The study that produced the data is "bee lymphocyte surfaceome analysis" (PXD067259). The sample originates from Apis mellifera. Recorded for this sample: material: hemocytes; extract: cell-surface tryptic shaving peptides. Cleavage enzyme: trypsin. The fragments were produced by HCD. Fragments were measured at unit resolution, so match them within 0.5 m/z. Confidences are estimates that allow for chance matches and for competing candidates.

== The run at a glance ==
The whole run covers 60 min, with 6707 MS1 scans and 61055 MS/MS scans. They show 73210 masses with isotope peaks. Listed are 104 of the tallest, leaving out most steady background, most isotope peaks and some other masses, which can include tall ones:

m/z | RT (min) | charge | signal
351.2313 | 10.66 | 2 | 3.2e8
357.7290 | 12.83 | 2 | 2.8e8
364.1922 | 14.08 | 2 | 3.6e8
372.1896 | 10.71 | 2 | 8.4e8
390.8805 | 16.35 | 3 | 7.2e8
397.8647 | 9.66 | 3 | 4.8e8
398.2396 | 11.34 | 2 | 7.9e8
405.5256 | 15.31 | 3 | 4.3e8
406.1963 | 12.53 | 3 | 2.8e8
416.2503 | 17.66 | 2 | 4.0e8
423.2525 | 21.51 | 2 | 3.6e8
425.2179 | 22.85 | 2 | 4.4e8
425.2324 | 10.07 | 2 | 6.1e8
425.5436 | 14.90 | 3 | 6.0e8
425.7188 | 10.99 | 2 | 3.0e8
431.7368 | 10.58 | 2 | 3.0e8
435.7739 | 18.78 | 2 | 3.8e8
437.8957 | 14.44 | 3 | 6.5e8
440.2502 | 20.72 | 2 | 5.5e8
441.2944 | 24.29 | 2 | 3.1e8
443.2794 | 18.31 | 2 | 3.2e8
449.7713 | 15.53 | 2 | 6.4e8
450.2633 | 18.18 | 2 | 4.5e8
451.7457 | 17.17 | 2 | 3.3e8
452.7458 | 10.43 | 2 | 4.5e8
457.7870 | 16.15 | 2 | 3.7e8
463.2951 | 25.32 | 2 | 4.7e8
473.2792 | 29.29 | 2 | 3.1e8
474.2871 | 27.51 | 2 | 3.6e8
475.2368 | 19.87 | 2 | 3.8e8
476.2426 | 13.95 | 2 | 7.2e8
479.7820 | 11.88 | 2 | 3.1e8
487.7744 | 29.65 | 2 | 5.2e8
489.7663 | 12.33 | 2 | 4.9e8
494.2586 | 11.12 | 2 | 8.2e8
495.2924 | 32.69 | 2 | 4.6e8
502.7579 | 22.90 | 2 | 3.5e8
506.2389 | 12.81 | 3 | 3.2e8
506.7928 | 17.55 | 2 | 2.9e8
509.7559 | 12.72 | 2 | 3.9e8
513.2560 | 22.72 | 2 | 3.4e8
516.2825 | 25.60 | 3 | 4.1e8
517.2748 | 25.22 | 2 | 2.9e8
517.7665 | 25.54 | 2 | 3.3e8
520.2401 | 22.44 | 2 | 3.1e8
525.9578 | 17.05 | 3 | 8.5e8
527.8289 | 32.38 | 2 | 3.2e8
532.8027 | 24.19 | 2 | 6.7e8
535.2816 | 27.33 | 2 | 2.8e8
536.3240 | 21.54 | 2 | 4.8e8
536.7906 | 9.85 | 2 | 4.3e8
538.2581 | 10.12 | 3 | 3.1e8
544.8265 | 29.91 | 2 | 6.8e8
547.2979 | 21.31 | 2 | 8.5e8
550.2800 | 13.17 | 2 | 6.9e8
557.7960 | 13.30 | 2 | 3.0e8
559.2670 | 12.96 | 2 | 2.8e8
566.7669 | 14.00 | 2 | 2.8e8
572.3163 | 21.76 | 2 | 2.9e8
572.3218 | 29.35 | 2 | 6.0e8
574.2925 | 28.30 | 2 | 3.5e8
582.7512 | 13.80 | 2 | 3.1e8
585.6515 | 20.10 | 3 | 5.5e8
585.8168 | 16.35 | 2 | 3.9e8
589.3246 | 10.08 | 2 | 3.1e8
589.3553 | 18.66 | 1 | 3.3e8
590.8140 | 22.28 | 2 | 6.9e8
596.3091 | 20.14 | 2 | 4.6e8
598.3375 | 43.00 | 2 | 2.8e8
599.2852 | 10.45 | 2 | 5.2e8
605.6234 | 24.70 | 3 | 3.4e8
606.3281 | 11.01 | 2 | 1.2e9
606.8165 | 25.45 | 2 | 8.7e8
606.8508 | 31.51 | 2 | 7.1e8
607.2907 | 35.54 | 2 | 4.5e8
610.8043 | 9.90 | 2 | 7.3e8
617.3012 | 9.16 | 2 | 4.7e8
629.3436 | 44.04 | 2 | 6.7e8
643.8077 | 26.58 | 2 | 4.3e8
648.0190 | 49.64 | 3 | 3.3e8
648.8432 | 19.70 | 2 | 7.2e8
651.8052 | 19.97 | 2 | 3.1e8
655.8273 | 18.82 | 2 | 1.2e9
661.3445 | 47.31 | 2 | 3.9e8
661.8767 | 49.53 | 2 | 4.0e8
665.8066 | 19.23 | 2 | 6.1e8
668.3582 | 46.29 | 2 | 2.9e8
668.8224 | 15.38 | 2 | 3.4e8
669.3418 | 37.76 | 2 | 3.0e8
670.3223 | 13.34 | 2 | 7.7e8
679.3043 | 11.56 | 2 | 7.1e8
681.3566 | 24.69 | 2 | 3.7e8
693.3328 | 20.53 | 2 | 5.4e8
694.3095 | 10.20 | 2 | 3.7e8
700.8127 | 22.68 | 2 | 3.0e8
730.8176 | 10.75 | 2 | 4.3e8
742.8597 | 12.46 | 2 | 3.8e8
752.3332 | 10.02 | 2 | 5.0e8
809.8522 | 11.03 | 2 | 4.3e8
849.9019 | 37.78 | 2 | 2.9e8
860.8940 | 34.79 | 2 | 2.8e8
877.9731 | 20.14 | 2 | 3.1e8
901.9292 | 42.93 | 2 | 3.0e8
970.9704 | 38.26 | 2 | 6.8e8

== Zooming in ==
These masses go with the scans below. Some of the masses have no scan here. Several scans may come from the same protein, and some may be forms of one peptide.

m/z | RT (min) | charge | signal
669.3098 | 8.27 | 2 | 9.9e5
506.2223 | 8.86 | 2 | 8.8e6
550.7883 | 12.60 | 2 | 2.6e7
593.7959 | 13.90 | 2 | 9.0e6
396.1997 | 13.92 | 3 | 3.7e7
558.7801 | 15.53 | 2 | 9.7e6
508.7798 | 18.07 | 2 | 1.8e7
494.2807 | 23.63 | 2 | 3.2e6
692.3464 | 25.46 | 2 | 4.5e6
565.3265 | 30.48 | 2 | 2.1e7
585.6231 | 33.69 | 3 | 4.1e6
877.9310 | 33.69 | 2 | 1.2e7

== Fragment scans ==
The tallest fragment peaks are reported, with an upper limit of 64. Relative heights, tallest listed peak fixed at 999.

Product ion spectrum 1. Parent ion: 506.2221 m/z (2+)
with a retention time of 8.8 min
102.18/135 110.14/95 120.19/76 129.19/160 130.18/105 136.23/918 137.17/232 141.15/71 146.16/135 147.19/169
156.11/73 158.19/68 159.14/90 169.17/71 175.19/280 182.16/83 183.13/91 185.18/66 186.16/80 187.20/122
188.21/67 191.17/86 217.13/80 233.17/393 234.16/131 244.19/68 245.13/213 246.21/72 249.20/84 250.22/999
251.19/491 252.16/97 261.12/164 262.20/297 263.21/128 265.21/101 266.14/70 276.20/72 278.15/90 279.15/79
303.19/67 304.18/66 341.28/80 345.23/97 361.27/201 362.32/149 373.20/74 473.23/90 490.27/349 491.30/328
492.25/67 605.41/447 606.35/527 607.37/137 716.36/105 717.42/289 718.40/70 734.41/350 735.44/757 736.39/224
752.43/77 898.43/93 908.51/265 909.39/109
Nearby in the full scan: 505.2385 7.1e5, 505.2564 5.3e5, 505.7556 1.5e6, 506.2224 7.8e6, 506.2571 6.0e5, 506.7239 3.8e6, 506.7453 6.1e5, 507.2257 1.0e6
Interpreted peaks:
  175.19 y(1) +R
  262.20 y(2) +S
  361.27 y(3) +V
  490.27 y(4) +E
  605.41 y(5) +D
  303.19 y(5)^2
  734.41 y(6) +E
  278.15 b(2) +NY
  158.19 y(1)-NH3
  244.19 y(2)-H2O
  245.13 y(2)-NH3
  716.36 y(6)-H2O
  261.12 b(2)-NH3
  250.22 a(2)
  136.23 imm. Y
Candidates, best first: {"NYEDEVSR": 0.99}

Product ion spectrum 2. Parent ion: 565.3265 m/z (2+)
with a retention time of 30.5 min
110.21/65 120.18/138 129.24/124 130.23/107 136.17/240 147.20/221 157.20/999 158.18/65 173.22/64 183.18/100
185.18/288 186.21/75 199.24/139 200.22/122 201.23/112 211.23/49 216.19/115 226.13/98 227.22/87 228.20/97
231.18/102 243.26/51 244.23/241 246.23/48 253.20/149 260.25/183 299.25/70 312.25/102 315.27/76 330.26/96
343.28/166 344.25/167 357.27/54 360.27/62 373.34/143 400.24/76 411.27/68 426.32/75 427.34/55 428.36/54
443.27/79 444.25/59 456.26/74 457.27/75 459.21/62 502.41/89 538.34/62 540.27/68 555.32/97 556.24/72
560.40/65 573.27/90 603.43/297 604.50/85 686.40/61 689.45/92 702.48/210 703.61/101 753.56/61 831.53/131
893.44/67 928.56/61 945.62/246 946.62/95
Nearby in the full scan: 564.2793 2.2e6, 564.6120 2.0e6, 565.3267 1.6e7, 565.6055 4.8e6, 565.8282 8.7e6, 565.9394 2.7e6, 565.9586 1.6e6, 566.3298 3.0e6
Interpreted peaks:
  147.20 y(1) +K
  260.25 y(2) +I
  373.34 y(3) +I
  502.41 y(4) +E
  603.43 y(5) +T
  702.48 y(6) +V
  831.53 y(7) +E
  945.62 y(8) +N
  185.18 b(2) +AL
  299.25 b(3) +N
  129.24 y(1)-H2O
  243.26 y(2)-NH3
  928.56 y(8)-NH3
  411.27 b(4)-NH3
  157.20 a(2)
  400.24 a(4)
  604.50 y(5) 13C
  703.61 y(6) 13C
  946.62 y(8) 13C
Candidates, best first: {"ALNEVTEIIK": 0.99}

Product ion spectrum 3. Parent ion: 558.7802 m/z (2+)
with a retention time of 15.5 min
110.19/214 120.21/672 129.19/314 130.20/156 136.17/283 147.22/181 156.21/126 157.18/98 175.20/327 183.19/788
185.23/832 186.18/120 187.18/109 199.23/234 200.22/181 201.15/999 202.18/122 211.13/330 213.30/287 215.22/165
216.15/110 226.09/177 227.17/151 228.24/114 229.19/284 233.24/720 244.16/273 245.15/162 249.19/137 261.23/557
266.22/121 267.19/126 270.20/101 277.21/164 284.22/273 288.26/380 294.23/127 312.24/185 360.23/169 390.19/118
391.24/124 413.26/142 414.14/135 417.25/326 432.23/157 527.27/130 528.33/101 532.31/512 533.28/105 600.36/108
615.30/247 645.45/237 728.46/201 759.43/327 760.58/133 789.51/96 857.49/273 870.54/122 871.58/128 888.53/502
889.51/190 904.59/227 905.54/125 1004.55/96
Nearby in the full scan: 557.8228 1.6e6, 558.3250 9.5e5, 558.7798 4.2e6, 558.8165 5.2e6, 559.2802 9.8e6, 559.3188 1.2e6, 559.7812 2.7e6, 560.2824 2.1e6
Interpreted peaks:
  175.20 y(1) +R
  288.26 y(2) +I
  417.25 y(3) +E
  532.31 y(4) +D
  645.45 y(5) +I
  759.43 y(6) +N
  888.53 y(7) +E
  229.19 b(2) +EV
  270.20 y(2)-H2O
  870.54 y(7)-H2O
  211.13 b(2)-H2O
  201.15 a(2)
  533.28 y(4) 13C
  760.58 y(6) 13C
  889.51 y(7) 13C
Candidates, best first: {"EVENIDEIR": 0.99}

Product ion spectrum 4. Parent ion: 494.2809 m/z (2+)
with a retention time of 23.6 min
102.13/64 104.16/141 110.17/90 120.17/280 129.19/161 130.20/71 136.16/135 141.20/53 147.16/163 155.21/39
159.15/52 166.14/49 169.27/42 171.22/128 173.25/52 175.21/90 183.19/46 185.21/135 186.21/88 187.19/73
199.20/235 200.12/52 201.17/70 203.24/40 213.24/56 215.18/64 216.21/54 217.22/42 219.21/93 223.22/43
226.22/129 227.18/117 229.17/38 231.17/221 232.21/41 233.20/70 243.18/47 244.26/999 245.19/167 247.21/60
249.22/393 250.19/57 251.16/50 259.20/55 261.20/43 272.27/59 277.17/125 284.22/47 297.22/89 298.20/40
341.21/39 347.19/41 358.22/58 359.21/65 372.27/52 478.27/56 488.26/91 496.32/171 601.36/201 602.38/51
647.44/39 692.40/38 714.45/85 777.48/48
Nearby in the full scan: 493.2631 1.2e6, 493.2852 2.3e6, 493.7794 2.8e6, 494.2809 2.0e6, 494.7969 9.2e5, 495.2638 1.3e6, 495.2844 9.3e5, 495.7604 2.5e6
Interpreted peaks: none made
Candidates, best first: unassigned

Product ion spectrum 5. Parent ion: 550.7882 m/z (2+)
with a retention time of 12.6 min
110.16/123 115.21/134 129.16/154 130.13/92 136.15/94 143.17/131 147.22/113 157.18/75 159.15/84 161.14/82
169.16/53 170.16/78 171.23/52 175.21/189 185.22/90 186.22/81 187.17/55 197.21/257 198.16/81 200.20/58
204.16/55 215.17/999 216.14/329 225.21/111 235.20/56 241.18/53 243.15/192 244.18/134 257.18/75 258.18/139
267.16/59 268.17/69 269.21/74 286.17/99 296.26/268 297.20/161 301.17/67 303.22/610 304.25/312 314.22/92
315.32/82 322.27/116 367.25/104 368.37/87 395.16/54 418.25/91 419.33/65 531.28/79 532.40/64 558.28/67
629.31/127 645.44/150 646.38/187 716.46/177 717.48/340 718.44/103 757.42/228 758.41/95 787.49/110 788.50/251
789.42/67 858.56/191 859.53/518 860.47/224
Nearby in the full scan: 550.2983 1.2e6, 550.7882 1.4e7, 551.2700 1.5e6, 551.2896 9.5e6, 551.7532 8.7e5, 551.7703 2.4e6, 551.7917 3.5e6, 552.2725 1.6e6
Interpreted peaks:
  175.21 y(1) +R
  303.22 y(2) +Q
  418.25 y(3) +D
  531.28 y(4) +L
  645.44 y(5) +N
  716.46 y(6) +A
  787.49 y(7) +A
  858.56 y(8) +A
  243.15 b(2) +EI
  314.22 b(3) +A
  157.18 y(1)-H2O
  225.21 b(2)-H2O
  296.26 b(3)-H2O
  367.25 b(4)-H2O
  215.17 a(2)
  286.17 a(3) or y(2)-NH3
Candidates, best first: {"EIAAANLDQR": 0.99}

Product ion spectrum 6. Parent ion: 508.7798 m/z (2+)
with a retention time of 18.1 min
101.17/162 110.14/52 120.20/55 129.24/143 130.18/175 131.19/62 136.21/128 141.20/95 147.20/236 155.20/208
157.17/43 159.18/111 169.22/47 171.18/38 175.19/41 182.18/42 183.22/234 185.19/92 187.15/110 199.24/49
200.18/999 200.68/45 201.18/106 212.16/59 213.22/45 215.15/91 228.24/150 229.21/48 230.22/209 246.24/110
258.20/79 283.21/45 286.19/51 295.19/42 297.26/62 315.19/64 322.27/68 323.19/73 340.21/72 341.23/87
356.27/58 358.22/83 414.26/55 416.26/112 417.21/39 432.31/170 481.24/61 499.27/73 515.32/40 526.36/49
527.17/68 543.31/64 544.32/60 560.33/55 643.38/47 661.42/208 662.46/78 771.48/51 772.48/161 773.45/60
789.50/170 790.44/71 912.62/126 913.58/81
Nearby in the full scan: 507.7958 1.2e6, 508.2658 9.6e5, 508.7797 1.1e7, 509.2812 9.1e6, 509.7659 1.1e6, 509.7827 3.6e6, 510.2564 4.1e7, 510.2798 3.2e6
Interpreted peaks:
  147.20 y(1) +K
  246.24 y(2) +V
  432.31 y(3) +W
  560.33 y(4) +Q
  661.42 y(5) +T
  789.50 y(6) +Q
  228.24 b(2) +NL
  356.27 b(3) +Q
  129.24 y(1)-H2O
  130.18 y(1)-NH3
  414.26 y(3)-H2O
  543.31 y(4)-NH3
  643.38 y(5)-H2O
  772.48 y(6)-NH3
  200.18 a(2)
  159.18 imm. W
  662.46 y(5) 13C
  773.45 y(6)-NH3 13C
  790.44 y(6) 13C
Candidates, best first: {"NLQTQWVK": 0.99}

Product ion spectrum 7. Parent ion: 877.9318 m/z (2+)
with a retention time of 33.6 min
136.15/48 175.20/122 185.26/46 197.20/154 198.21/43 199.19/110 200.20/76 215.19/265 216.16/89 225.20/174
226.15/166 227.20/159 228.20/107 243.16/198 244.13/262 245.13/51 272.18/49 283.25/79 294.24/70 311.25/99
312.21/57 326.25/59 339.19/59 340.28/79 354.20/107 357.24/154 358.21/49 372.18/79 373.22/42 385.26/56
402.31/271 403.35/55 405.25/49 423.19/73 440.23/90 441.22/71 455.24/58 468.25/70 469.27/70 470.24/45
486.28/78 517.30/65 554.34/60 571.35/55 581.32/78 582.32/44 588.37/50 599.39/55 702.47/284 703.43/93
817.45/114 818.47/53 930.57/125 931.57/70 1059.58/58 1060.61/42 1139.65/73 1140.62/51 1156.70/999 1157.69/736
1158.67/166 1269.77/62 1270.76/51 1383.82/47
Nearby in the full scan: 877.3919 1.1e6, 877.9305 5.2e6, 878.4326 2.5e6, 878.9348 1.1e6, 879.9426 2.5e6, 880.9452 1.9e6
Interpreted peaks:
  175.20 y(1) +R
  402.31 y(3) +LN
  517.30 y(4) +D
  588.37 y(5) +A
  702.47 y(6) +N
  817.45 y(7) +D
  930.57 y(8) +I
  1059.58 y(9) +E
  1156.70 y(10) +P
  1269.77 y(11) +L
  1383.82 y(12) +N
  243.16 b(2) +EL
  372.18 b(3) +E
  486.28 b(4) +N
  599.39 b(5) +L
  272.18 y(2)-NH3
  385.26 y(3)-NH3
  225.20 b(2)-H2O
  354.20 b(3)-H2O
  468.25 b(4)-H2O
  581.32 b(5)-H2O
  215.19 a(2)
  403.35 y(3) 13C
  703.43 y(6) 13C
  818.47 y(7) 13C
  931.57 y(8) 13C
  1060.61 y(9) 13C
  1157.69 y(10) 13C
  1270.76 y(11) 13C
Candidates, best first: {"ELENLPEIDNADLNR": 0.99}

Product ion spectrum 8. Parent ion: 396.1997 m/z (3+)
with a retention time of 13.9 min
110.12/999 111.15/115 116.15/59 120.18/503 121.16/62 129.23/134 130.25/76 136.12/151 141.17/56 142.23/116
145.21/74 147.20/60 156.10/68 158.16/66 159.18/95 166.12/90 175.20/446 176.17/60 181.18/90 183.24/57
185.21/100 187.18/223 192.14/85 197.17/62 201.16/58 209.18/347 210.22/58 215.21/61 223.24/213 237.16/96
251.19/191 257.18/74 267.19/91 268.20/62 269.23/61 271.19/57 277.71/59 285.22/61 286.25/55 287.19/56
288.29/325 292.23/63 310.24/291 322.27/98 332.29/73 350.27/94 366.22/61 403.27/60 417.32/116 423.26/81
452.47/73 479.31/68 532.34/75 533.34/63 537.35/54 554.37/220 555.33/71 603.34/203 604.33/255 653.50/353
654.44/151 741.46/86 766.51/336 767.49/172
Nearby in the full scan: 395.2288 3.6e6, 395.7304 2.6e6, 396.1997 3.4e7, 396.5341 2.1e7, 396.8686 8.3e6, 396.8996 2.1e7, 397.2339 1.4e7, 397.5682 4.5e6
Interpreted peaks:
  175.20 y(1) +R
  403.27 y(3) +VE
  532.34 y(4) +E
  603.34 y(5) +A
  537.35 y(9)^2
  110.12 imm. H
  120.18 imm. F
Candidates, best first: {"LGEFHAEVER": 0.95}

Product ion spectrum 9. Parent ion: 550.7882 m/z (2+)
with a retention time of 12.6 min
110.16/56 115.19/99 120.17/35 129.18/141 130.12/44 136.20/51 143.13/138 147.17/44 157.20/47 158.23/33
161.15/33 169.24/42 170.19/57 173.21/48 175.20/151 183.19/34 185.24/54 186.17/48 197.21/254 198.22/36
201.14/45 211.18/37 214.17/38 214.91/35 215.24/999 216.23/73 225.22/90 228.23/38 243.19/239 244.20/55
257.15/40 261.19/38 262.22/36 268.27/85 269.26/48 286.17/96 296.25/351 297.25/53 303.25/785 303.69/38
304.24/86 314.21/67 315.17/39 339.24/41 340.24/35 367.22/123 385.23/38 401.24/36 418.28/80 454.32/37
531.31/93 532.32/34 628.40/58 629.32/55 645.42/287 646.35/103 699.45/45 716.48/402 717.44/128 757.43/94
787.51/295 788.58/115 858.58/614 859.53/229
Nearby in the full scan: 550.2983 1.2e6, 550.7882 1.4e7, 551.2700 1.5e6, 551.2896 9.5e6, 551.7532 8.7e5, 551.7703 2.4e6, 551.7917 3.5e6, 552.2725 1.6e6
Same precursor as scan 5 and at about the same time. Shared peaks include scan 5's y(1), y(2), y(3), y(4), y(5), y(6), y(7) and y(8).
Interpreted peaks:
  175.20 y(1) +R
  303.25 y(2) +Q
  418.28 y(3) +D
  531.31 y(4) +L
  645.42 y(5) +N
  716.48 y(6) +A
  787.51 y(7) +A
  858.58 y(8) +A
  243.19 b(2) +EI
  314.21 b(3) +A
  157.20 y(1)-H2O
  401.24 y(3)-NH3
  628.40 y(5)-NH3
  699.45 y(6)-NH3
  225.22 b(2)-H2O
  296.25 b(3)-H2O
  367.22 b(4)-H2O
  215.24 a(2)
  286.17 a(3) or y(2)-NH3
  532.32 y(4) 13C
  646.35 y(5) 13C
  717.44 y(6) 13C
  788.58 y(7) 13C
  859.53 y(8) 13C
Candidates, best first: {"EIAAANLDQR": 0.99}

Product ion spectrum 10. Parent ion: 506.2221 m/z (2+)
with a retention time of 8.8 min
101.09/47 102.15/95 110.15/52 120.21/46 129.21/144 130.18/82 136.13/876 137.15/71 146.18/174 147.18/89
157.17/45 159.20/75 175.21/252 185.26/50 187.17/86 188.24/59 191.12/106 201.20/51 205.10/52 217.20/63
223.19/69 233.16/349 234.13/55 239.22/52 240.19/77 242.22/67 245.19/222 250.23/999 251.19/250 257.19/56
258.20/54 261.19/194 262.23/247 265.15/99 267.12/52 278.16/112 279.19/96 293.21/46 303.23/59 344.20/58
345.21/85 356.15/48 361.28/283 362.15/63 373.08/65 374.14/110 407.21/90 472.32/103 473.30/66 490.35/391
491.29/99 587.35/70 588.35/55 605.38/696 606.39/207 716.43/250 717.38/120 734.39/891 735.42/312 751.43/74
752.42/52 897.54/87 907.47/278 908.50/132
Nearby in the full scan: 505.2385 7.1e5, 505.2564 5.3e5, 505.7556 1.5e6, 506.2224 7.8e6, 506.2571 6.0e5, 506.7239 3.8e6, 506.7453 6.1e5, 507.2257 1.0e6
The same precursor as scan 1 and at about the same time. Recurring here: scan 1's b(2), y(1), y(2), y(3), y(4), y(5), y(5)^2 and y(6).
Interpreted peaks:
  175.21 y(1) +R
  262.23 y(2) +S
  361.28 y(3) +V
  490.35 y(4) +E
  605.38 y(5) +D
  303.23 y(5)^2
  734.39 y(6) +E
  897.54 y(7) +Y
  278.16 b(2) +NY
  407.21 b(3) +E
  157.17 y(1)-H2O
  245.19 y(2)-NH3
  344.20 y(3)-NH3
  472.32 y(4)-H2O
  587.35 y(5)-H2O
  716.43 y(6)-H2O
  261.19 b(2)-NH3
  250.23 a(2)
  136.13 imm. Y
  362.15 y(3) 13C
  491.29 y(4) 13C
  606.39 y(5) 13C
  735.42 y(6) 13C
Candidates, best first: {"NYEDEVSR": 0.99}

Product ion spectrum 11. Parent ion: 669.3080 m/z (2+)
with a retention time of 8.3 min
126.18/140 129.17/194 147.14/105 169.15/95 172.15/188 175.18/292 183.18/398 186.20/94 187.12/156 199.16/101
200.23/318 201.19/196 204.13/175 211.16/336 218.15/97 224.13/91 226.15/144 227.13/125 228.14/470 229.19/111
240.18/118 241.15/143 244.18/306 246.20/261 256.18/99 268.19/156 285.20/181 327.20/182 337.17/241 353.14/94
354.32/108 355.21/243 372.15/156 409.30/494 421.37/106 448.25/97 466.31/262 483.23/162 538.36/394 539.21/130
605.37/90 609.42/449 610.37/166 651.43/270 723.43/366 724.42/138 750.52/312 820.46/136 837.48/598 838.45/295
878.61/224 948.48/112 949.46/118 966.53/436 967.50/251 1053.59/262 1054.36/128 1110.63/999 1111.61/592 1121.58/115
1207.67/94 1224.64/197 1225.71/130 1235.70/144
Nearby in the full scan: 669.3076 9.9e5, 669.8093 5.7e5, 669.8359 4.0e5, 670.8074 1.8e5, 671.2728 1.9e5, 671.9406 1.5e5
Interpreted peaks:
  175.18 y(1) +R
  246.20 y(2) +A
  409.30 y(3) +Y
  538.36 y(4) +E
  609.42 y(5) +A
  723.43 y(6) +N
  837.48 y(7) +N
  966.53 y(8) +E
  1053.59 y(9) +S
  1110.63 y(10) +G
  1224.64 y(11) +N
  228.14 b(2) +LN
  285.20 b(3) +G
  372.15 b(4) +S
  820.46 y(7)-NH3
  948.48 y(8)-H2O
  949.46 y(8)-NH3
  211.16 b(2)-NH3
  268.19 b(3)-NH3
  354.32 b(4)-H2O
  355.21 b(4)-NH3
  483.23 b(5)-H2O
  200.23 a(2)
  539.21 y(4) 13C
  610.37 y(5) 13C
  724.42 y(6) 13C
  838.45 y(7) 13C
  967.50 y(8) 13C
  1111.61 y(10) 13C
  1225.71 y(11) 13C
Candidates, best first: {"LNGSENNAEYAR": 0.99}

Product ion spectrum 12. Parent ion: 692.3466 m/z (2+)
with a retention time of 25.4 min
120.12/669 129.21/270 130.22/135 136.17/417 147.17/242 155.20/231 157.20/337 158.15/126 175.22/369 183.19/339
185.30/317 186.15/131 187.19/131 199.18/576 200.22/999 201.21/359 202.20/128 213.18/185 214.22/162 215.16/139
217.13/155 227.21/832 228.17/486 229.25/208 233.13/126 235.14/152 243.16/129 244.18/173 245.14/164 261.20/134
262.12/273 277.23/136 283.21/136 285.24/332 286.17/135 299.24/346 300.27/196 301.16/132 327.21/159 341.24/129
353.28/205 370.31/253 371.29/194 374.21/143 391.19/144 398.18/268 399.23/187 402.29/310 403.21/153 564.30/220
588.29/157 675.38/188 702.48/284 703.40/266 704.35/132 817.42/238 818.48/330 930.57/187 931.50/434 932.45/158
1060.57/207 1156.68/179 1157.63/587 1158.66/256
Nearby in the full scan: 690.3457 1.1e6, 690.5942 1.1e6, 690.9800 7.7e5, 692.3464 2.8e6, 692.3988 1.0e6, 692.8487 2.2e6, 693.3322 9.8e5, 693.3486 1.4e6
Against scan 7, the neutral mass is about 371.17 Da lighter. Shared peaks include that scan's y(1), y(3), y(5), y(6), y(7), y(8) and y(10).
Interpreted peaks:
  175.22 y(1) +R
  402.29 y(3) +LN
  588.29 y(5) +AD
  702.48 y(6) +N
  817.42 y(7) +D
  930.57 y(8) +I
  1156.68 y(10) +PE
  157.20 y(1)-H2O
  200.22 a(2)
Candidates, best first: {"NLPEIDNADLNR": 0.99}

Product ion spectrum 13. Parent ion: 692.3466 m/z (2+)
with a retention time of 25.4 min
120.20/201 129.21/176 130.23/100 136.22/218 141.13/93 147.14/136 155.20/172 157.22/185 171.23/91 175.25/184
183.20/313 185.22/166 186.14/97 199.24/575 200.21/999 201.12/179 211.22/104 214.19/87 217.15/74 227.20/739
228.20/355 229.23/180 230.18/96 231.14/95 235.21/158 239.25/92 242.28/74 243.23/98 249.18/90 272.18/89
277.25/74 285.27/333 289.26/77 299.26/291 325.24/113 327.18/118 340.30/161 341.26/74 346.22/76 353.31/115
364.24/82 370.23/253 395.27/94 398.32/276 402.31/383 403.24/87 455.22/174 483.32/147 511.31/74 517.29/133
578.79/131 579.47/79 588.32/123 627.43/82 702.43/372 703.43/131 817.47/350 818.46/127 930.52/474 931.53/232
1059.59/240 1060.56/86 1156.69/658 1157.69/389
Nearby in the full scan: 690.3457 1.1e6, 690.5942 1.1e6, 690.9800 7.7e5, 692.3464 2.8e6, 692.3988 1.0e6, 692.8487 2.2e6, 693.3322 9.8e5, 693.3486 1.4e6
Same precursor as scan 12 and at about the same time. Recurring here: scan 12's y(1), y(3), y(5), y(6), y(7), y(8) and y(10).
Interpreted peaks:
  175.25 y(1) +R
  289.26 y(2) +N
  402.31 y(3) +L
  517.29 y(4) +D
  588.32 y(5) +A
  702.43 y(6) +N
  817.47 y(7) +D
  930.52 y(8) +I
  1059.59 y(9) +E
  1156.69 y(10) +P
  578.79 y(10)^2
  325.24 b(3) +NLP
  157.22 y(1)-H2O
  272.18 y(2)-NH3
  211.22 b(2)-NH3
  200.21 a(2)
  403.24 y(3) 13C
  703.43 y(6) 13C
  818.46 y(7) 13C
  931.53 y(8) 13C
  1060.56 y(9) 13C
  1157.69 y(10) 13C
Candidates, best first: {"NLPEIDNADLNR": 0.99}

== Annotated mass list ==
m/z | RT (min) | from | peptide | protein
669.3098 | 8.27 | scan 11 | LNGSENNAEYAR | Laminin subunit gamma-1 (A0A7M7MQZ9)
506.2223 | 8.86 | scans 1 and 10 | NYEDEVSR | Laminin subunit gamma-1 (A0A7M7MQZ9)
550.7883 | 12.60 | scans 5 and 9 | EIAAANLDQR | Laminin subunit gamma-1 (A0A7M7MQZ9)
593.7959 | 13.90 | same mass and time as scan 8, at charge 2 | LGEFHAEVER | Laminin subunit gamma-1 (A0A7M7MQZ9)
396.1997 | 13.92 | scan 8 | LGEFHAEVER | Laminin subunit gamma-1 (A0A7M7MQZ9)
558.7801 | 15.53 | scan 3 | EVENIDEIR | Laminin subunit gamma-1 (A0A7M7MQZ9)
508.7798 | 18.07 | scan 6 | NLQTQWVK | Laminin subunit gamma-1 (A0A7M7MQZ9)
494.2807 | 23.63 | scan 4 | no label | -
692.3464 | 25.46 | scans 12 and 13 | NLPEIDNADLNR | Laminin subunit gamma-1 (A0A7M7MQZ9)
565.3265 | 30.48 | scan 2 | ALNEVTEIIK | Laminin subunit gamma-1 (A0A7M7MQZ9)
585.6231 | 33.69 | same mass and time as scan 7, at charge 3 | ELENLPEIDNADLNR | Laminin subunit gamma-1 (A0A7M7MQZ9)
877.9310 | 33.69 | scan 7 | ELENLPEIDNADLNR | Laminin subunit gamma-1 (A0A7M7MQZ9)

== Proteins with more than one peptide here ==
- Scans 1, 2, 3, 5, 6, 7, 8, 9, 10, 11, 12 and 13: 9 peptides of Laminin subunit gamma-1 (LOC409474, A0A7M7MQZ9). These scans cover residues 1383-1392, 1425-1436, 1526-1550, 1561-1570, 1579-1594 and 1598-1606 of its 1621 residues.